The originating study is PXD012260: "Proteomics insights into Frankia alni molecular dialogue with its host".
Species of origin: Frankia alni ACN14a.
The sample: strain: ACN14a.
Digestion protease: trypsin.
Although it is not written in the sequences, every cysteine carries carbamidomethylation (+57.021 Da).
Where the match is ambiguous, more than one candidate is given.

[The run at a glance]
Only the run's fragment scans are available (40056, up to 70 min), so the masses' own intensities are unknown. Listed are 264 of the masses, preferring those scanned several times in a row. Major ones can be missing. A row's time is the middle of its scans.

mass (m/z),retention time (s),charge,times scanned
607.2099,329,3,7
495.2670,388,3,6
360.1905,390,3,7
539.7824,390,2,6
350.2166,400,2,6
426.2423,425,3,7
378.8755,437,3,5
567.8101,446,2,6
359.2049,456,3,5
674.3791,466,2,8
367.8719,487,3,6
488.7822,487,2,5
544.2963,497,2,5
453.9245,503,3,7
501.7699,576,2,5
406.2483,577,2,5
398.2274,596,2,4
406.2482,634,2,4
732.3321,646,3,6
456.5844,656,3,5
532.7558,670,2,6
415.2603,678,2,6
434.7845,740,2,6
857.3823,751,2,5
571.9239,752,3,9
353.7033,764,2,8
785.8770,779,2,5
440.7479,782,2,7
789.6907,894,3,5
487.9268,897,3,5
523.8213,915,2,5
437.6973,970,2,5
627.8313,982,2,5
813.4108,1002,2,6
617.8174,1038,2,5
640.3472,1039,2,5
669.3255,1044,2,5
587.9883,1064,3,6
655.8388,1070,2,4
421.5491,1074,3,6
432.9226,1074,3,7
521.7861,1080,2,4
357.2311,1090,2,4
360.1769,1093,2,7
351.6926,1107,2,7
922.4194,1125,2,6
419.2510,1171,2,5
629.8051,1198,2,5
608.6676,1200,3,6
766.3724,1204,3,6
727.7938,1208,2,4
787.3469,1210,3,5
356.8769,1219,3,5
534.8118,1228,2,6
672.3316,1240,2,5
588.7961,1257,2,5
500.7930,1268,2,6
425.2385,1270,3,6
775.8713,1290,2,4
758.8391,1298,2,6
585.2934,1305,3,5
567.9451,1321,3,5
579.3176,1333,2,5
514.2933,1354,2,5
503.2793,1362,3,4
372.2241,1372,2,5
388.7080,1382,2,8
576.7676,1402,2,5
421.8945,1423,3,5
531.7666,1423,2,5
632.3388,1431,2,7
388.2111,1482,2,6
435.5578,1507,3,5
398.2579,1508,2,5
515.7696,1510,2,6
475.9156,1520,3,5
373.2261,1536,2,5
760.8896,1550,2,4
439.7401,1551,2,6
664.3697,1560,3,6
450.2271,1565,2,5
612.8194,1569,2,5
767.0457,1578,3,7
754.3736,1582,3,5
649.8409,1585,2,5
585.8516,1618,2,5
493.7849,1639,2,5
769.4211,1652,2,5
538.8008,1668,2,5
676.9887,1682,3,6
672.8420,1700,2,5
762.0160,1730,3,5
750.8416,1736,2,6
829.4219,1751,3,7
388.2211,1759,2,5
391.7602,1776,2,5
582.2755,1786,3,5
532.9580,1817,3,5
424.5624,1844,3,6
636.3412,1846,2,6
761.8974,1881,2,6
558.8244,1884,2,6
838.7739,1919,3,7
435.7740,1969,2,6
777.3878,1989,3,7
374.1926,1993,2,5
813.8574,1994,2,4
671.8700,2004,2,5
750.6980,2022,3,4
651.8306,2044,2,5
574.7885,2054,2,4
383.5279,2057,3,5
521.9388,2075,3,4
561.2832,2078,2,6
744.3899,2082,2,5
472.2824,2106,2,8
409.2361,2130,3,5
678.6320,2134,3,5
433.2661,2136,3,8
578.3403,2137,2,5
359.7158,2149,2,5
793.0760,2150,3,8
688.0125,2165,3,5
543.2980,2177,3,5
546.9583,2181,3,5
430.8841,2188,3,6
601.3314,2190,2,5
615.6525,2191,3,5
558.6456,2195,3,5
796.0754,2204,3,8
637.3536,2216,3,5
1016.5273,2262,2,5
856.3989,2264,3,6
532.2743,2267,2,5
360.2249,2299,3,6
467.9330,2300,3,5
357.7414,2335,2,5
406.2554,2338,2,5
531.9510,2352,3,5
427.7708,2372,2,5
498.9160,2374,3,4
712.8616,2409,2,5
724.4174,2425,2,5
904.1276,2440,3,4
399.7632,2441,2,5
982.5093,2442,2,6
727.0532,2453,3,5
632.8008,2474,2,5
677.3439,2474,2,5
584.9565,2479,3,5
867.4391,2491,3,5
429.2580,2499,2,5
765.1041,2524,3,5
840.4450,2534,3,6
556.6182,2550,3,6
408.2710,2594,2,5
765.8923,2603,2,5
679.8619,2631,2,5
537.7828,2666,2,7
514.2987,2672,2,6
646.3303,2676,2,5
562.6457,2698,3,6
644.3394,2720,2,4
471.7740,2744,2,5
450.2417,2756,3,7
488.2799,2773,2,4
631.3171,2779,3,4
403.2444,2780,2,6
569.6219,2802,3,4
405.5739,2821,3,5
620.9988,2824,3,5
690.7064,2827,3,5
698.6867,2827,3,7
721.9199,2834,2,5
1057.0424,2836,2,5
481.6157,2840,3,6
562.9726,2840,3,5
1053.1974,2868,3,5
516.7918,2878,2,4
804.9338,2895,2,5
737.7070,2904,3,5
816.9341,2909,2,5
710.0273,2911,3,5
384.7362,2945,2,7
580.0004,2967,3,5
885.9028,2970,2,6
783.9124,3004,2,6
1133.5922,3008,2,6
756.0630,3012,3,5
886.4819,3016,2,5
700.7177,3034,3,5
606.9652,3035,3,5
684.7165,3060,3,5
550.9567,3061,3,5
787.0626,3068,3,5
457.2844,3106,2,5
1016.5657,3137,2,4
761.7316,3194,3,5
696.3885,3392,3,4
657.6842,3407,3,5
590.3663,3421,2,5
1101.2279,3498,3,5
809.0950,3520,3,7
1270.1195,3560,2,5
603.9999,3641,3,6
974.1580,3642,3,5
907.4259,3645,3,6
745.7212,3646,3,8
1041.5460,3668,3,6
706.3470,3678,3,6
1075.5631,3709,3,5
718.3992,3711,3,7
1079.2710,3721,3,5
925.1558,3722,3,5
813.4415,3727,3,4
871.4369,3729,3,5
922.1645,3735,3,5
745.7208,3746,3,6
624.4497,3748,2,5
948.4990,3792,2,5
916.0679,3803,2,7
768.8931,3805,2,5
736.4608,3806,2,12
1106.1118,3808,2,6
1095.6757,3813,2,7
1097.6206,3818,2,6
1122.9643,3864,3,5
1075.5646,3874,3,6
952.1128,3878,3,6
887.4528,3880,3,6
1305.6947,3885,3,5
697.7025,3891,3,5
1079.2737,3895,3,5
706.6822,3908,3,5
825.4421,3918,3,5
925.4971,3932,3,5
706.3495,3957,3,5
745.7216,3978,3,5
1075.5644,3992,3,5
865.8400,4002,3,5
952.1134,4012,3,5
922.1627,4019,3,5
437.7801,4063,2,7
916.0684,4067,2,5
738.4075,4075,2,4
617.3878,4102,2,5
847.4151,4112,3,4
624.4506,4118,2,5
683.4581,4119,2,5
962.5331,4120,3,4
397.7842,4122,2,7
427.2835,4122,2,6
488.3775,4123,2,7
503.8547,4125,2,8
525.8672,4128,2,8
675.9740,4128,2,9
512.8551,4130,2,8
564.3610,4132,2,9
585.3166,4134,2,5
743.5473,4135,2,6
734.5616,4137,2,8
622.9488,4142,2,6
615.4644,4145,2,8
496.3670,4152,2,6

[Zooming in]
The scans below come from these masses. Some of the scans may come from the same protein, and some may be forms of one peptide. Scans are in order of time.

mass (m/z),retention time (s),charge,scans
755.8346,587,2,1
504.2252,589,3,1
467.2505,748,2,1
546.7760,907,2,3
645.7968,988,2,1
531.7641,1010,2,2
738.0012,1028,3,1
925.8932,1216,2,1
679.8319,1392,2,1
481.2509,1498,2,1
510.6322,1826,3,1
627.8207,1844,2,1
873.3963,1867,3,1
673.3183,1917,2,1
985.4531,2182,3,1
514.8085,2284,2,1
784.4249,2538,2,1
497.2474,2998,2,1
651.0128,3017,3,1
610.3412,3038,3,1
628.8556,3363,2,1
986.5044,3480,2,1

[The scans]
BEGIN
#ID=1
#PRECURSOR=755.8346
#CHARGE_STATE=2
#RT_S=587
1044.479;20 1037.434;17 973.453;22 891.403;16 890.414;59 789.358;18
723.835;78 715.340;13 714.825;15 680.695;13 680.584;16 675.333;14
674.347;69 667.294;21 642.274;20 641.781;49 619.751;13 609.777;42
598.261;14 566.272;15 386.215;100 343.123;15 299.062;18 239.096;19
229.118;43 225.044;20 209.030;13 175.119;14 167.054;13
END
Explained peaks: {"y1": 175.119, "b2": 229.118, "y3": 386.215, "y10 2+": 598.261, "y11-CH4SO 2+": 609.777, "y11 2+": 641.781, "y5": 674.347, "prec-CH4SO 2+": 723.835, "y6": 789.358, "y7": 890.414, "y8-CH4SO": 973.453, "y8": 1037.434}
Putative IDs:
#1 LDSSAM(+15.99)TDCKPNR - very strong, 99%

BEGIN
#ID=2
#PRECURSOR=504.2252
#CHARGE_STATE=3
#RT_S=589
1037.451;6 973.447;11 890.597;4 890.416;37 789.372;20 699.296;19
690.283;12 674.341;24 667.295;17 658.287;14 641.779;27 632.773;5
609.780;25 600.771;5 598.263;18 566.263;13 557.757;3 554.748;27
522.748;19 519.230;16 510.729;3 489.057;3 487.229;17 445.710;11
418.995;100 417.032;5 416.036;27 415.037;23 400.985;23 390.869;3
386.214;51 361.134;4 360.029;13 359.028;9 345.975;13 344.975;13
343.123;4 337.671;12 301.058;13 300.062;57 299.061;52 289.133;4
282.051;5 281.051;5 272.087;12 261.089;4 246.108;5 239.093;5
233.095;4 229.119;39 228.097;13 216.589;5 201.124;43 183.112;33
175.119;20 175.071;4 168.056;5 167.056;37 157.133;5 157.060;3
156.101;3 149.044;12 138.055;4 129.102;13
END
The same neutral mass as scan 1, in a different charge state and at about the same time. Recurring here: that scan's y1, y3, y5, y6, y7, y8, y10 2+ and y11 2+.
Explained peaks: {"y1": 175.119, "a2": 201.124, "SSA-H2O internal": 228.097, "b2": 229.119, "SSA internal": 246.108, "y5 2+": 337.671, "DSSA internal": 361.134, "y3": 386.214, "y7 2+": 445.710, "y8-CH4SO 2+": 487.229, "y8 2+": 519.230, "y9-CH4SO 2+": 522.748, "y9 2+": 554.748, "y10-CH4SO 2+": 566.263, "y10 2+": 598.263, "y11-CH4SO 2+": 609.780, "y11-H2O 2+": 632.773, "y11 2+": 641.779, "y12-CH4SO 2+": 667.295, "y5": 674.341, "y12-H2O 2+": 690.283, "y12 2+": 699.296, "y6": 789.372, "y7": 890.416, "y8-CH4SO": 973.447, "y8": 1037.451}
Putative IDs:
#1 LDSSAM(+15.99)TDCKPNR - very strong, 99%

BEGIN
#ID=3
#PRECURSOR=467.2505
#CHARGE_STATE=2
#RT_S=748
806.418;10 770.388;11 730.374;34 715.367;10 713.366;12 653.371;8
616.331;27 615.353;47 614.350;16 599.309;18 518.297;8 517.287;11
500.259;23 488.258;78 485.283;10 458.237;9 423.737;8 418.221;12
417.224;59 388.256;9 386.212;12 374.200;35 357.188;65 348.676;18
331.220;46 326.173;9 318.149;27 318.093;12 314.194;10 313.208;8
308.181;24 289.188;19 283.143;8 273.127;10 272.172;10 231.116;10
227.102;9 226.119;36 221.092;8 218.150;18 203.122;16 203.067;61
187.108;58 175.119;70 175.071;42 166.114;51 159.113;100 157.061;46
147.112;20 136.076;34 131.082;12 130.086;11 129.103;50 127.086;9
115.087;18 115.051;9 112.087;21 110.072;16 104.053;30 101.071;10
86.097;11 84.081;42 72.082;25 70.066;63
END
Explained peaks: {"immonium V": 72.082, "immonium M": 104.053, "immonium R-NH3": 112.087, "a2": 159.113, "y1": 175.119, "b2": 187.108, "y2-H2O": 313.208, "y2-NH3": 314.194, "b3": 318.149, "y2": 331.220, "y6 2+": 374.200, "b4": 417.224, "y7 2+": 423.737, "prec-H2O 2+": 458.237, "b5": 488.258, "y4-NH3": 500.259, "y4": 517.287, "y6-NH3": 730.374}
Putative IDs:
#1 SVMVADRR - very strong, 99%

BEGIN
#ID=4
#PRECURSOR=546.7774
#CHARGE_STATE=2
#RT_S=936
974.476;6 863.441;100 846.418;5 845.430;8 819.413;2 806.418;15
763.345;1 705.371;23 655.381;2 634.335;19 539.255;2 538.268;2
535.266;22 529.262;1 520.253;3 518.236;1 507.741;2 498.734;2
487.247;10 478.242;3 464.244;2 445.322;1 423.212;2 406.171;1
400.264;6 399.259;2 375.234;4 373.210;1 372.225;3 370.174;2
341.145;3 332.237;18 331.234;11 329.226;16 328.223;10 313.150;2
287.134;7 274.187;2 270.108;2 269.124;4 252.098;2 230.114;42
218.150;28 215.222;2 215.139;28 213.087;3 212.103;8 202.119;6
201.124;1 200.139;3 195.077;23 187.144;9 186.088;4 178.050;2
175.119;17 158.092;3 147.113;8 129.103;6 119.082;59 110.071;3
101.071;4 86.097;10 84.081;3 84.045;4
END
Explained peaks: {"immonium Q-NH3": 84.045, "immonium Q": 101.071, "y1-NH3": 158.092, "y1": 175.119, "QG internal": 186.088, "TV internal": 201.124, "a2": 202.119, "b2-H2O": 212.103, "b2-NH3": 213.087, "b2": 230.114, "b3-H2O": 269.124, "b3-NH3": 270.108, "y2": 274.187, "b3": 287.134, "b4-H2O": 370.174, "y3": 375.234, "y9-H2O 2+": 487.247, "y4-NH3": 518.236, "y4": 535.266, "prec-NH3 2+": 538.268, "y5": 634.335, "y6": 705.371, "y7": 806.418, "y8-H2O": 845.430, "y8-NH3": 846.418, "y8": 863.441, "y9-NH3": 974.476}
Putative IDs:
#1 TQGTAVCTVR - very strong, 99%

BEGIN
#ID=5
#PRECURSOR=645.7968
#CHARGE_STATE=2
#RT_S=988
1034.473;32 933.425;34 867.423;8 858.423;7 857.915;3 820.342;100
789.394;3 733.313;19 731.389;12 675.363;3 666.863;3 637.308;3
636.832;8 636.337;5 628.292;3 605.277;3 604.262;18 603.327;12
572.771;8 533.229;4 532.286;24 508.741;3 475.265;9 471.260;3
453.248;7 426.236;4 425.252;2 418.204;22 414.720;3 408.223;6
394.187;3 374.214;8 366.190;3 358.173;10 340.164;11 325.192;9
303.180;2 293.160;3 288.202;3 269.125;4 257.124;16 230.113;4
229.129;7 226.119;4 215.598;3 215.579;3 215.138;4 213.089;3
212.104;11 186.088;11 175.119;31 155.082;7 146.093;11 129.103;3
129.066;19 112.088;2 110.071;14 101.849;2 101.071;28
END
Explained peaks: {"a2": 101.071, "immonium R-NH3": 112.088, "b2": 129.066, "y1": 175.119, "GQ internal": 186.088, "QT-H2O internal": 212.104, "TL internal": 215.138, "a3": 229.129, "QT internal": 230.113, "b3": 257.124, "b4-H2O": 340.164, "b4": 358.173, "y3": 418.204, "b5-H2O": 453.248, "b5": 471.260, "y9-H2O 2+": 508.741, "y4": 533.229, "y10-H2O 2+": 572.771, "y5": 604.262, "y6": 733.313, "y7": 820.342, "y8": 933.425, "y9": 1034.473}
Putative IDs:
#1 AGQTLSEADQDR - very strong, 99%

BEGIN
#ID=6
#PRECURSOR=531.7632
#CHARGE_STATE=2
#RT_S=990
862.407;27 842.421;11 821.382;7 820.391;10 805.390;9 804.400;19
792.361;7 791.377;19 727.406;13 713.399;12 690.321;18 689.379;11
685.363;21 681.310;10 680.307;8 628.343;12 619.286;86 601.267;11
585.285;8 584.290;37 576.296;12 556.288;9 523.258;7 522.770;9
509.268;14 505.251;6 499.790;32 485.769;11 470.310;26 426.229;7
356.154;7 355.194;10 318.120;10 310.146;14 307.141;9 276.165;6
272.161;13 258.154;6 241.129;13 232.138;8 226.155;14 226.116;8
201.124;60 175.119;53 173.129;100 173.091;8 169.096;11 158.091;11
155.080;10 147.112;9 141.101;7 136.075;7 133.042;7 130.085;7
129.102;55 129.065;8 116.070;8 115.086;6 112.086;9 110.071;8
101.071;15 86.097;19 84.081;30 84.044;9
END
Explained peaks: {"immonium K-NH3": 84.081, "immonium L/I": 86.097, "y1-H2O": 129.102, "y1-NH3": 130.085, "immonium C(cam)": 133.042, "y1": 147.112, "a2": 173.129, "b2": 201.124, "APG internal": 226.116, "b3": 272.161, "y2": 307.141, "y6 2+": 310.146, "b4-H2O": 355.194, "b5-H2O": 426.229, "prec-H2O 2+": 522.770, "prec-NH3 2+": 523.258, "y6-H2O": 601.267, "y6": 619.286, "y7": 690.321, "y8": 791.377, "y9": 862.407}
Putative IDs:
#1 SLATAPGGTCK - strong, 90%
Likely co-fragmented peptide: TRDLAAVCR (2+, m/z 531.28): y1 175.119, b2 258.154, y4 505.251, b6 628.343, y6 689.379, b7 727.406, y7 804.400

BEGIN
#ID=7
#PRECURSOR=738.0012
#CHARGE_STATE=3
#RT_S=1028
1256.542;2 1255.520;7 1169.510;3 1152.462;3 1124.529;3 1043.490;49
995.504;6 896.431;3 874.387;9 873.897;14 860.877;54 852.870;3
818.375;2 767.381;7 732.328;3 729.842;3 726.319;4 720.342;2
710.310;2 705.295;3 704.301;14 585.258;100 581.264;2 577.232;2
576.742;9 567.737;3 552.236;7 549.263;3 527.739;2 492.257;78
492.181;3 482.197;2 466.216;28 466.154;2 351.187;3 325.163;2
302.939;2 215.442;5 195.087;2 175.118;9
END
Explained peaks: {"y1": 175.118, "b2": 195.087, "b3": 351.187, "b4": 466.216, "y4": 492.257, "b9 2+": 527.739, "b10-NH3 2+": 576.742, "b10 2+": 585.258, "PYGRDD internal": 704.301, "prec-NH3 3+": 732.328, "y8": 818.375, "b16 2+": 860.877, "y16 2+": 873.897, "y10": 1043.490, "b10": 1169.510, "y12-H2O": 1255.520}
Putative IDs:
#1 GHRDPYGRDDPQGGPDPYGR - strong, 90%

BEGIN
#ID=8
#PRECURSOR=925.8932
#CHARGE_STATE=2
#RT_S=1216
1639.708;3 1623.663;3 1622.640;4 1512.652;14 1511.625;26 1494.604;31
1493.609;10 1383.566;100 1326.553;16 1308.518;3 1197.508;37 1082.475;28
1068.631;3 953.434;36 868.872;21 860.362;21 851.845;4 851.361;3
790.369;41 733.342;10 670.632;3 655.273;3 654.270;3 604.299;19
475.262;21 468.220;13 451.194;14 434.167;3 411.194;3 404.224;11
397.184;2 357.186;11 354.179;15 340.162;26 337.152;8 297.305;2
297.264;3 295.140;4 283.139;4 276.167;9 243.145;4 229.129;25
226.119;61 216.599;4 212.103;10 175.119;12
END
Explained peaks: {"y1": 175.119, "b3": 212.103, "PQ internal": 226.119, "y2": 276.167, "GPQ internal": 283.139, "b4": 340.162, "PQQ internal": 354.179, "y3": 404.224, "b5-NH3": 451.194, "b5": 468.220, "y4": 475.262, "y5": 604.299, "PQQGED internal": 655.273, "y6": 733.342, "y7": 790.369, "y15-NH3 2+": 860.362, "y15 2+": 868.872, "y8": 953.434, "y9": 1082.475, "y10": 1197.508, "y11": 1326.553, "y12": 1383.566, "y13-H2O": 1493.609, "y13-NH3": 1494.604, "y13": 1511.625}
Putative IDs:
#1 GGPQQGEDEYGEEAQTR - very strong, 99%

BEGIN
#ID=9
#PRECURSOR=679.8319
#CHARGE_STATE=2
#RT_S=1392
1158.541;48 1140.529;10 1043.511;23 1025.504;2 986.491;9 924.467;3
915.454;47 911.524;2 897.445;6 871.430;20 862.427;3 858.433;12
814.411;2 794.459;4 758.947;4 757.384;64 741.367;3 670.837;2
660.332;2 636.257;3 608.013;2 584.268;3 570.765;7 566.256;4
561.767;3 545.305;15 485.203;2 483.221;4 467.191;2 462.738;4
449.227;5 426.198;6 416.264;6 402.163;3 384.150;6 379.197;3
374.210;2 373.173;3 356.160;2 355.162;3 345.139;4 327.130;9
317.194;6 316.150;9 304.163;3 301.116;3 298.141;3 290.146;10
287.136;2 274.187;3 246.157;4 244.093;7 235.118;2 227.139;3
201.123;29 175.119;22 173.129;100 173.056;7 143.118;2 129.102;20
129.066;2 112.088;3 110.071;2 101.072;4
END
Explained peaks: {"GA-CO internal": 101.072, "immonium R-NH3": 112.088, "GA internal": 129.066, "DG internal": 173.056, "a2": 173.129, "y1": 175.119, "b2": 201.123, "DGA internal": 244.093, "y2": 246.157, "GAGT internal": 287.136, "b3-H2O": 298.141, "DGAG internal": 301.116, "b3": 316.150, "y3": 317.194, "b4-H2O": 355.162, "b4": 373.173, "y7 2+": 379.197, "y4": 416.264, "b5-H2O": 426.198, "y9-H2O 2+": 449.227, "b6-H2O": 483.221, "y5": 545.305, "y12-H2O 2+": 570.765, "b7-H2O": 584.268, "y6": 660.332, "y7": 757.384, "y8": 858.433, "y9-H2O": 897.445, "y9": 915.454, "y10": 986.491, "y11-H2O": 1025.504, "y11": 1043.511, "y12-H2O": 1140.529, "y12": 1158.541}
Putative IDs:
#1 TVDGAGTPDEVAAR - very strong, 99%

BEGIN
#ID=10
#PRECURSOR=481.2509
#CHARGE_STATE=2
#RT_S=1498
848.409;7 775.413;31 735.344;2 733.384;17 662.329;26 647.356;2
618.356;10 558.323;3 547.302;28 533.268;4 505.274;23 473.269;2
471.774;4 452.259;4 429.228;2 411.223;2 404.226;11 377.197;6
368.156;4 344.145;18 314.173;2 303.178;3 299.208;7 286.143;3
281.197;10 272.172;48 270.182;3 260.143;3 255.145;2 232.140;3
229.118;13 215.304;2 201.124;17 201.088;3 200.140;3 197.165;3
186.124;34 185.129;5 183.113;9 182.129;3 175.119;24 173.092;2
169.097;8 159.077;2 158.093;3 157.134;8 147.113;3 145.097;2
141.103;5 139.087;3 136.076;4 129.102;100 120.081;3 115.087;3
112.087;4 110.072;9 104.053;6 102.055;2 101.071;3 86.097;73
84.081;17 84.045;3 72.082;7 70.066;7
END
Explained peaks: {"immonium L/I": 86.097, "immonium R-NH3": 112.087, "y1-NH3": 158.093, "y1": 175.119, "a2": 201.124, "b2": 229.118, "y2": 232.140, "y3": 303.178, "b3": 344.145, "y4": 404.226, "y5": 505.274, "y6": 618.356, "y7": 733.384, "y8": 848.409}
Putative IDs:
#1 LDDLTTAGR - very strong, 99%
Likely co-fragmented peptide: GKLDGIAMR (2+, m/z 480.77): b2 186.124, b3 299.208, y3 377.197, y5 547.302, y6 662.329, y7 775.413

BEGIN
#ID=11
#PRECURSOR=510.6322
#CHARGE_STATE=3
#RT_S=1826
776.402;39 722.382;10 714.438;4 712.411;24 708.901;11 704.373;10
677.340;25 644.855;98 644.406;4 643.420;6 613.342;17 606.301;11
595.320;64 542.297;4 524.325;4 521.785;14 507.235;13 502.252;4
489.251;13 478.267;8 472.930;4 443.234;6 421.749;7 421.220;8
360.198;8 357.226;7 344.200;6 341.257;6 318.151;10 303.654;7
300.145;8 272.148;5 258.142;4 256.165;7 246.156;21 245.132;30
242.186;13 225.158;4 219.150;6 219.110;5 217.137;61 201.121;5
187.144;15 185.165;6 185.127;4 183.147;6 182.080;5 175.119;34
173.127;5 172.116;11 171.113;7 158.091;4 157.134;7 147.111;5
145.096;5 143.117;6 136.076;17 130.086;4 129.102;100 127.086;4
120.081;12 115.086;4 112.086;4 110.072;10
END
Explained peaks: {"immonium R-NH3": 112.086, "immonium F": 120.081, "y1-NH3": 158.091, "y1": 175.119, "b2-NH3": 225.158, "b2": 242.186, "b3": 341.257, "y6 2+": 357.226, "y7 2+": 421.749, "y9 2+": 521.785, "y4-NH3": 524.325, "y10 2+": 595.320, "y11 2+": 644.855, "y12 2+": 708.901}
Putative IDs:
#1 LKVFAEETAPLRR - very strong, 99%

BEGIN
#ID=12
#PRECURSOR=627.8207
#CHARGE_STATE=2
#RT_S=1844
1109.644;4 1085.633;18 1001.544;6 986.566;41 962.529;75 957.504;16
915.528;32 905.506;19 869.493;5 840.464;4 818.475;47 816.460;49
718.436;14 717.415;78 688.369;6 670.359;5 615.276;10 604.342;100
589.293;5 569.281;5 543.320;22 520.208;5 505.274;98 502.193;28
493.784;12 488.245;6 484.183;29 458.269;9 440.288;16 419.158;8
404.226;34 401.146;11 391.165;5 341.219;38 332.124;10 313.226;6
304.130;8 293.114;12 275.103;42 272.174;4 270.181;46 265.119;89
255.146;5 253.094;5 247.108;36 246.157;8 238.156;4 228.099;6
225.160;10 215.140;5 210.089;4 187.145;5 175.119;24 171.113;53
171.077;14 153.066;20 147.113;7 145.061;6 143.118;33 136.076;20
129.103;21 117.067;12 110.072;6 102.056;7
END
Explained peaks: {"a1": 102.056, "GS-CO internal": 117.067, "immonium Y": 136.076, "GS internal": 145.061, "y1": 175.119, "TL-CO internal": 187.145, "TL internal": 215.140, "y2": 246.157, "a2": 265.119, "b2-H2O": 275.103, "b2": 293.114, "b3-H2O": 332.124, "y4": 404.226, "b4-H2O": 419.158, "y5-NH3": 488.245, "y5": 505.274, "b5-H2O": 520.208, "y6": 604.342, "y8": 818.475, "y9": 905.506, "y10": 962.529}
Putative IDs:
#1 EYGSTLVTGTAR - very strong, 99%
Likely co-fragmented peptide: AVVAVVGERLDK (2+, m/z 628.37): y1 147.113, b2 171.113, b3 270.181, b4 341.219, b5 440.288, y7 816.460, y8 915.528, y9 986.566, y10 1085.633

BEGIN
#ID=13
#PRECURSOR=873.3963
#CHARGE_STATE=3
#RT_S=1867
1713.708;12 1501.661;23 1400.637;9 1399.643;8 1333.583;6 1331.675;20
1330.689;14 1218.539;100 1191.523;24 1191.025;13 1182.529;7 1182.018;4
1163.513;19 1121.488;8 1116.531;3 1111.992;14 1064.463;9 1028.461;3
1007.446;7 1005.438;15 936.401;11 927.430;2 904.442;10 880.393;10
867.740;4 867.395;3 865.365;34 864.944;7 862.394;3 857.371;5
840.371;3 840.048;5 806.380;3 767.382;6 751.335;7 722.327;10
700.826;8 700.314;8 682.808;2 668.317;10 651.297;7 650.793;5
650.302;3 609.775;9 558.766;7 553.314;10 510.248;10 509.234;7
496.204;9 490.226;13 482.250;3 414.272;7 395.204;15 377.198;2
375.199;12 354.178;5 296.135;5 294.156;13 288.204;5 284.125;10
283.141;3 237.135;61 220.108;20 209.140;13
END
Explained peaks: {"a2": 209.140, "b2": 237.135, "PGGA internal": 283.141, "DPA internal": 284.125, "b3": 294.156, "HGT internal": 296.135, "PGGAA internal": 354.178, "y3": 375.199, "b4-H2O": 377.198, "b4": 395.204, "y4": 490.226, "PDPAD internal": 496.204, "PAGFH internal": 510.248, "b11 2+": 558.766, "y12 2+": 609.775, "b14 2+": 700.314, "y15 2+": 751.335, "b8": 767.382, "y17 2+": 857.371, "y7": 865.365, "prec-NH3 3+": 867.395, "b9": 904.442, "y8": 936.401, "y9": 1007.446, "y10": 1064.463, "y22 2+": 1111.992, "b11": 1116.531, "y11": 1121.488, "y24-H2O 2+": 1182.018, "y24-H2O 2+ isotope": 1182.529, "y24 2+": 1191.025, "y24 2+ isotope": 1191.523, "y12": 1218.539, "y13": 1333.583, "b14": 1399.643, "b14 isotope": 1400.637, "y15": 1501.661}
Putative IDs:
#1 VHGTPAGFHPDPADPGGAAPYDDAER with an M+1 precursor - very strong, 99%

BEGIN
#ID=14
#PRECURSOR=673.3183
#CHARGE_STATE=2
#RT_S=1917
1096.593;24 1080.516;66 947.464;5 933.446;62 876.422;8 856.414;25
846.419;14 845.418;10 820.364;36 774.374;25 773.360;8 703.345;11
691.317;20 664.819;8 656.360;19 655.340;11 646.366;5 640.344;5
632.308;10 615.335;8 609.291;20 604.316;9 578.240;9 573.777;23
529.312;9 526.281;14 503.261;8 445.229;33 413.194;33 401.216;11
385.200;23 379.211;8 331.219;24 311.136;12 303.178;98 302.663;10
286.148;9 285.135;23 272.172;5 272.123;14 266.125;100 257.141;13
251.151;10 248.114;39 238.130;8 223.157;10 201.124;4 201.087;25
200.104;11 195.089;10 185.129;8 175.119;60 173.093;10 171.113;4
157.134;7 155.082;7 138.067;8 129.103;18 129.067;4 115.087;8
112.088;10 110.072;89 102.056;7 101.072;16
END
Explained peaks: {"a2": 101.072, "immonium E": 102.056, "immonium H": 110.072, "immonium R-NH3": 112.088, "b2": 129.067, "y1": 175.119, "a3": 238.130, "b3-H2O": 248.114, "HF-CO internal": 257.141, "b3": 266.125, "HF internal": 285.135, "y2-NH3": 286.148, "y2": 303.178, "a4": 385.200, "b4": 413.194, "b5": 526.281, "y4": 578.240, "y9 2+": 609.291, "y5": 691.317, "y6": 820.364, "y7": 933.446, "y8": 1080.516}
Putative IDs:
#1 GAHFIELCDQR - very strong, 99%

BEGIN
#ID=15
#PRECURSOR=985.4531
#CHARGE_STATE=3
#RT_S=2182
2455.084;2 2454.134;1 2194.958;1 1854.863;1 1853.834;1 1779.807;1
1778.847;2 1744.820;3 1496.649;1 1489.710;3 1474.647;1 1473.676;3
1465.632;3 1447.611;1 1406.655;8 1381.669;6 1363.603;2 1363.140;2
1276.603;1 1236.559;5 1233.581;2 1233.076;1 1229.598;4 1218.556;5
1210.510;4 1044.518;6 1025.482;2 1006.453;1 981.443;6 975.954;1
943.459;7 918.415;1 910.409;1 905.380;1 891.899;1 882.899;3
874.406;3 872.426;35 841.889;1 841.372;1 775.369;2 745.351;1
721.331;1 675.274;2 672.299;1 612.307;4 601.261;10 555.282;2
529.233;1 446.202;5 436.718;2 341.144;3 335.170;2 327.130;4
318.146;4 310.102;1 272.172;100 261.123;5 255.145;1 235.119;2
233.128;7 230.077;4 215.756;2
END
Explained peaks: {"b2": 230.077, "PY-CO internal": 233.128, "PH internal": 235.119, "y2-NH3": 255.145, "PY internal": 261.123, "y2": 272.172, "b3-NH3": 310.102, "PYG internal": 318.146, "b3": 327.130, "GPAD internal": 341.144, "y8 2+": 436.718, "PYGQ internal": 446.202, "y5": 555.282, "PYGPAD internal": 601.261, "y6": 612.307, "b6": 675.274, "y14 2+": 745.351, "y7": 775.369, "y8": 872.426, "b17-H2O 2+": 882.899, "b17 2+": 891.899, "b8": 905.380, "y9": 943.459, "b19 2+": 1006.453, "y20 2+": 1025.482, "y10": 1044.518, "b11": 1210.510, "y12": 1229.598, "y24 2+": 1233.076, "y24 2+ isotope": 1233.581, "y26 2+": 1363.140, "b14-H2O": 1447.611, "b14": 1465.632, "y14": 1489.710, "y17": 1744.820}
Putative IDs:
#1 NDPYGQTEPHAPASPYGQTAPYGPADPR - very strong, 99%

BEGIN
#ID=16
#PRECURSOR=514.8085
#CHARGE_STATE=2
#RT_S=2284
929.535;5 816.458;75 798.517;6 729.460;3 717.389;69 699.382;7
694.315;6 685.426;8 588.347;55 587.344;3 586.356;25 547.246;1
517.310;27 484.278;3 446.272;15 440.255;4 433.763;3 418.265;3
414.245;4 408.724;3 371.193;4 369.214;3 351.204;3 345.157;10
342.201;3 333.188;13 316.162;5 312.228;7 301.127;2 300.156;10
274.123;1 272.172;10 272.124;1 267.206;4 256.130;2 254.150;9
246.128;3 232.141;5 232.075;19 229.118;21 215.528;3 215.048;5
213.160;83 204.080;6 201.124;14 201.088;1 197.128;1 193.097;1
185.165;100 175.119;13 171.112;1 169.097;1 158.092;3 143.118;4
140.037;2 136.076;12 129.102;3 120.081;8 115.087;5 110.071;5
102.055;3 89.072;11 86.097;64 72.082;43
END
Explained peaks: {"immonium V": 72.082, "immonium L/I": 86.097, "immonium E": 102.055, "y1-NH3": 158.092, "y1": 175.119, "a2": 185.165, "EA internal": 201.088, "VE-CO internal": 201.124, "b2": 213.160, "VE internal": 229.118, "y2": 232.141, "EAA internal": 272.124, "VEA internal": 300.156, "b3": 312.228, "y3-NH3": 316.162, "y3": 333.188, "LVE internal": 342.201, "VEAA internal": 371.193, "y4": 446.272, "y5": 517.310, "y6": 588.347, "y7-H2O": 699.382, "y7": 717.389, "y8": 816.458, "y9": 929.535}
Putative IDs:
#1 VLVEAAITGR - very strong, 99%
Likely co-fragmented peptide: ACLVPASLAK (2+, m/z 515.29): b2 232.075, b3 345.157, y4 418.265, y6 586.356, y7 685.426

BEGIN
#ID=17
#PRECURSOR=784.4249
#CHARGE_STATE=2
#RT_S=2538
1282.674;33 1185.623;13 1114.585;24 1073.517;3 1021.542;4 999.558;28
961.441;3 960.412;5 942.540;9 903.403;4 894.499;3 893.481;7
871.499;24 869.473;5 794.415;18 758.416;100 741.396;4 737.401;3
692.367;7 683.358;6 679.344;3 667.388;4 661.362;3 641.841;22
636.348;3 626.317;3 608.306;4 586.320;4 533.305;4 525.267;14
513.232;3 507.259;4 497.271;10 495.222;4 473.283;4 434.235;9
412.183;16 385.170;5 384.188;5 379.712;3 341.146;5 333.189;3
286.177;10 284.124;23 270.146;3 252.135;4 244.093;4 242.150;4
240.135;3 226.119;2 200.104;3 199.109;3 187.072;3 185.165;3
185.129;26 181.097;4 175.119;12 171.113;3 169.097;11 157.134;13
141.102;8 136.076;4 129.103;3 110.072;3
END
Explained peaks: {"PA-CO internal": 141.102, "a2": 157.134, "PA internal": 169.097, "TP-CO internal": 171.113, "y1": 175.119, "TP-H2O internal": 181.097, "b2": 185.129, "AD internal": 187.072, "TP internal": 199.109, "PQ internal": 226.119, "GAL internal": 242.150, "ADG internal": 244.093, "TPA-H2O internal": 252.135, "TPA internal": 270.146, "PAD internal": 284.124, "b3": 286.177, "y3": 333.189, "PADG internal": 341.146, "TPAD internal": 385.170, "PADGA internal": 412.183, "y4": 434.235, "PQVTA internal": 497.271, "PADGAL internal": 525.267, "y5": 533.305, "b7-H2O": 608.306, "b7": 626.317, "y13 2+": 641.841, "y6": 661.362, "b8-H2O": 679.344, "y14-H2O 2+": 683.358, "y14 2+": 692.367, "y7-NH3": 741.396, "y7": 758.416, "y8": 871.499, "y9": 942.540, "y10": 999.558, "y11": 1114.585, "y12": 1185.623, "y13": 1282.674}
Putative IDs:
#1 ALTPADGALPQVTASR - very strong, 99%
Likely co-fragmented peptide: WRADGTTDGLADAQVGTYGAVAR (3+, m/z 784.38): y5 473.283, y6 636.348, y8 794.415, y9 893.481, b9 960.412, y10 1021.542

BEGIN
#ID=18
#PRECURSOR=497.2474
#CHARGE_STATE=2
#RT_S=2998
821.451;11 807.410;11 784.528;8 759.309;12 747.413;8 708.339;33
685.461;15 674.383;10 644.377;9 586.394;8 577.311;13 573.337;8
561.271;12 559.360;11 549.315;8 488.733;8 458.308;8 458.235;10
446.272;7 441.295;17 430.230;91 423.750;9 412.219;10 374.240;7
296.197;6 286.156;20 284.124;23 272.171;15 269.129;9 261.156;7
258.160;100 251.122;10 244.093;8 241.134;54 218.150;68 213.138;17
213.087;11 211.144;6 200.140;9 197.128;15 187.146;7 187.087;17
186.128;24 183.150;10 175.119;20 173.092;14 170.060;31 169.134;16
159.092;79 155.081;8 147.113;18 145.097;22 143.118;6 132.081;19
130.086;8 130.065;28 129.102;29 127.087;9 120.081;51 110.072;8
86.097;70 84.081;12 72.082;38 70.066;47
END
Explained peaks: {"immonium P": 70.066, "immonium V": 72.082, "immonium K-NH3": 84.081, "immonium F": 120.081, "y1-H2O": 129.102, "y1-NH3": 130.086, "y1": 147.113, "immonium W": 159.092, "y2-H2O": 200.140, "PD internal": 213.087, "y2": 218.150, "a2": 258.160, "PDA internal": 284.124, "b2": 286.156, "y4-H2O": 412.219, "y4": 430.230, "prec-NH3 2+": 488.733, "y5": 561.271, "y6": 708.339, "y7": 807.410}
Putative IDs:
#1 WVFMPDAK - very strong, 99%
Likely co-fragmented peptide: TAFDLASLR (2+, m/z 497.27): b2 173.092, y1 175.119, y4 446.272, y5 559.360, y6 674.383, y7 821.451

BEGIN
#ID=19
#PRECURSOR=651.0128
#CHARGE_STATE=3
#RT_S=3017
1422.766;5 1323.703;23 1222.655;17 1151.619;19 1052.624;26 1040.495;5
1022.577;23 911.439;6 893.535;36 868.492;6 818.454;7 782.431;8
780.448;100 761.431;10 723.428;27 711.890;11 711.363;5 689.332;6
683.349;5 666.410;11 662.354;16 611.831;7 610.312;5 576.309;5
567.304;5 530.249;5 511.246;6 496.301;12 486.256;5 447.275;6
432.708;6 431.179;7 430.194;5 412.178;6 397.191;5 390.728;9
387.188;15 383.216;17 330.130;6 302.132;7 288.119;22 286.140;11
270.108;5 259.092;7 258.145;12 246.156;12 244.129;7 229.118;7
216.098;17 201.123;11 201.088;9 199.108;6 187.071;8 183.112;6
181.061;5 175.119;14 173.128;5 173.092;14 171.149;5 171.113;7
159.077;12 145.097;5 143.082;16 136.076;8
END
Explained peaks: {"b2": 143.082, "AT-CO internal": 145.097, "TG internal": 159.077, "LG internal": 171.113, "AT internal": 173.092, "VT-CO internal": 173.128, "y1": 175.119, "VT-H2O internal": 183.112, "GE internal": 187.071, "AE internal": 201.088, "VT internal": 201.123, "EV internal": 229.118, "b3": 244.129, "y2": 246.156, "EE internal": 259.092, "TGE-H2O internal": 270.108, "GEV internal": 286.140, "TGE internal": 288.119, "TAE internal": 302.132, "AEE internal": 330.130, "y3": 383.216, "TGEV internal": 387.188, "y8 2+": 390.728, "b5": 430.194, "TAEE internal": 431.179, "y9 2+": 447.275, "y4": 496.301, "y11-H2O 2+": 567.304, "y11 2+": 576.309, "y12 2+": 611.831, "y13 2+": 662.354, "y6": 666.410, "b8-H2O": 711.363, "y14 2+": 711.890, "y7": 723.428, "y15 2+": 761.431, "y8": 780.448, "y9": 893.535, "y10": 1022.577, "b11-H2O": 1040.495, "y11": 1151.619, "y12": 1222.655, "y13": 1323.703, "y14": 1422.766}
Putative IDs:
#1 AATGEVVTAEELGGGLLHAR - very strong, 99%

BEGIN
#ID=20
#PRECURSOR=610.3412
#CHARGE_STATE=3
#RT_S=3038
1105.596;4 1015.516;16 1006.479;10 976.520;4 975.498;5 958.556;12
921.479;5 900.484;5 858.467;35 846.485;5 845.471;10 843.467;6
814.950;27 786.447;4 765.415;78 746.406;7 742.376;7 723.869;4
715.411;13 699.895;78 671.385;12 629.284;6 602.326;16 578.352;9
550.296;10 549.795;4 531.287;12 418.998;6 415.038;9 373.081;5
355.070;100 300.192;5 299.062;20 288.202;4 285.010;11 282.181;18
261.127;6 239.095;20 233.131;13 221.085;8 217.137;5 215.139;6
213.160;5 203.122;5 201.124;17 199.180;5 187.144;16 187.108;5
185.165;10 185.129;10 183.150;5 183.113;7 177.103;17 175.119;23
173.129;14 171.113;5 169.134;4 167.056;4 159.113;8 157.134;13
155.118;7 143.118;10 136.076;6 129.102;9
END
Explained peaks: {"a2": 173.129, "y1": 175.119, "b2-H2O": 183.113, "b2": 201.124, "b3-H2O": 282.181, "b3": 300.192, "y11 2+": 578.352, "y13 2+": 671.385, "y14 2+": 699.895, "y15 2+": 765.415, "y16 2+": 814.950, "y17 2+": 858.467}
Putative IDs:
#1 ISVMGGEQAAAVLATVRR - strong, 90%

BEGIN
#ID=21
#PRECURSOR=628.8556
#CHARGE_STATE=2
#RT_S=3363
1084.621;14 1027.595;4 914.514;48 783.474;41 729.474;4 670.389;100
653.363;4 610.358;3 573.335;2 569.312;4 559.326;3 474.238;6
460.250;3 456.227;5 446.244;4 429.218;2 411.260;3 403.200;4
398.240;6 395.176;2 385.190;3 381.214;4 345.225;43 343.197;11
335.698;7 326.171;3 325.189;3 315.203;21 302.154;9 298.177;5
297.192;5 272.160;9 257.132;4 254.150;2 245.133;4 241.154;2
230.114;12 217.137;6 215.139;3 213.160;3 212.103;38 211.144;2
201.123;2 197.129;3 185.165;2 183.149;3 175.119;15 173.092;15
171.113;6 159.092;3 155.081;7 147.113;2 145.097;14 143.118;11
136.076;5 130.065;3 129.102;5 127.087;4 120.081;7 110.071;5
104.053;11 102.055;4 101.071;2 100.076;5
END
Explained peaks: {"immonium M": 104.053, "GL-CO internal": 143.118, "a2": 145.097, "b2-H2O": 155.081, "GL internal": 171.113, "b2": 173.092, "y1": 175.119, "LP-CO internal": 183.149, "LP internal": 211.144, "b3-H2O": 212.103, "LM-CO internal": 217.137, "b3": 230.114, "LM internal": 245.133, "TGL-H2O internal": 254.150, "TGL internal": 272.160, "GLM internal": 302.154, "a4": 315.203, "b4-H2O": 325.189, "PLD internal": 326.171, "y6 2+": 335.698, "b4": 343.197, "y3": 345.225, "TGLM internal": 403.200, "a5": 446.244, "b5-H2O": 456.227, "y4": 460.250, "b5": 474.238, "b6-H2O": 569.312, "y5": 573.335, "y6-NH3": 653.363, "y6": 670.389, "y7": 783.474, "y8": 914.514, "y9": 1027.595, "y10": 1084.621}
Putative IDs:
#1 ATGLMLPLDGLR - very strong, 99%

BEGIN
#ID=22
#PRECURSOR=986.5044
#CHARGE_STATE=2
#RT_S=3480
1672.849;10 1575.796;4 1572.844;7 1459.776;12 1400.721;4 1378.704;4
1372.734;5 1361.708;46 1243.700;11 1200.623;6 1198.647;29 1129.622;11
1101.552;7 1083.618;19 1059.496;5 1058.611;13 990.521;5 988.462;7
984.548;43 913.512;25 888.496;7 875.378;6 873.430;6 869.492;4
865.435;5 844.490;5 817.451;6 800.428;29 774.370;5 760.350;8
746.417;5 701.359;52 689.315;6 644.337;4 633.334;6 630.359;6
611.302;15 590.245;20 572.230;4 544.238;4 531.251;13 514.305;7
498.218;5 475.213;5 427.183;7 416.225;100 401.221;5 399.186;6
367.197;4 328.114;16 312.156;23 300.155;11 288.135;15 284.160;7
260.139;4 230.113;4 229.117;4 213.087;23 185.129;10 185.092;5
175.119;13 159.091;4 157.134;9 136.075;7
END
Explained peaks: {"immonium Y": 136.075, "a2": 157.134, "y1": 175.119, "PS internal": 185.092, "b2": 185.129, "DP internal": 213.087, "LD internal": 229.117, "b3": 300.155, "PDV internal": 312.156, "DPD internal": 328.114, "y4": 416.225, "DPDV internal": 427.183, "y5": 531.251, "PDVYD internal": 590.245, "b6": 611.302, "y6": 644.337, "PDVYDV internal": 689.315, "y7": 701.359, "b7": 774.370, "y8": 800.428, "y9": 913.512, "y10": 984.548, "b9": 988.462, "b10": 1059.496, "y11": 1083.618, "y12": 1198.647, "y13": 1361.708, "y15": 1575.796, "y16": 1672.849}
Putative IDs:
#1 ALDPDVYDVALVGIDPSGR - very strong, 99%
Likely co-fragmented peptide: TWILSEGQTITILQVDR (2+, m/z 987.04): b2 288.135, b3 401.221, b4 514.305, y5 630.359, y7 844.490, y11 1243.700, y13 1459.776

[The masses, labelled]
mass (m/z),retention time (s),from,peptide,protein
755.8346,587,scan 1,LDSSAM(+15.99)TDCKPNR,Uncharacterized protein (Q0RRE0)
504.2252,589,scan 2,LDSSAM(+15.99)TDCKPNR,Uncharacterized protein (Q0RRE0)
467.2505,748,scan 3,SVMVADRR,Pyridoxamine 5'-phosphate oxidase N-terminal domain-containing protein (Q0RH21)
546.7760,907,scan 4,TQGTAVCTVR,Uncharacterized protein (Q0RRE0)
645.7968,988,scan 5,AGQTLSEADQDR,ddlA
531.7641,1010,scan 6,SLATAPGGTCK,Uncharacterized protein (Q0RRE0)
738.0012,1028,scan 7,GHRDPYGRDDPQGGPDPYGR,Uncharacterized protein (Q0RRE0)
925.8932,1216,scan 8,GGPQQGEDEYGEEAQTR,Uncharacterized protein (Q0RRE0)
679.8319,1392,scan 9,TVDGAGTPDEVAAR,adk
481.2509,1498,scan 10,LDDLTTAGR,Guanylate kinase (Q0RSI3)
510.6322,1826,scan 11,LKVFAEETAPLRR,adk
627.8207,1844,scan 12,EYGSTLVTGTAR,accD
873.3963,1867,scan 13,VHGTPAGFHPDPADPGGAAPYDDAER with an M+1 precursor,Uncharacterized protein (Q0RRE0)
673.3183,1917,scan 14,GAHFIELCDQR,accD
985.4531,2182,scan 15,NDPYGQTEPHAPASPYGQTAPYGPADPR,Uncharacterized protein (Q0RRE0)
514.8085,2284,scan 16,VLVEAAITGR,ddlA
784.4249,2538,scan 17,ALTPADGALPQVTASR,ddlA
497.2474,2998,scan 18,WVFMPDAK,ddlA
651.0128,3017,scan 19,AATGEVVTAEELGGGLLHAR,accD
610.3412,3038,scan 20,ISVMGGEQAAAVLATVRR,accD
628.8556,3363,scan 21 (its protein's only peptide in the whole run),ATGLMLPLDGLR,Proteasome protein (Q0RPA7) (rests on one peptide)
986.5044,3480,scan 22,ALDPDVYDVALVGIDPSGR,ddlA

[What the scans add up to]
- Scans 1, 2, 4, 6, 7, 8, 13 and 15: 7 peptides of Uncharacterized protein (FRAAL1218, Q0RRE0). These scans cover residues 18-43, 84-148, 381-393, 434-444 and 460-469 of its 509 residues.
- Scans 5, 16, 17, 18 and 22: 5 peptides of D-alanine--D-alanine ligase (ddlA, Q0RDM2). These scans cover residues 34-76, 171-182 and 223-232 of its 367 residues.
- Scans 9 and 11: 2 peptides of Adenylate kinase (adk, Q0RFY5). These scans cover residues 146-158 and 168-181 of its 198 residues.
- Scans 12, 14, 19 and 20: 4 peptides of Methylcrotonyl-CoA carboxylase beta chain, mitochondrial (3-Methylcrotonyl-CoA carboxylase 2) (MCCase beta subunit) (3-methylcrotonyl-CoA:carbon dioxide ligase beta subunit) (accD, Q0RN97). These scans cover residues 227-246, 328-339, 362-372 and 448-465 of its 541 residues.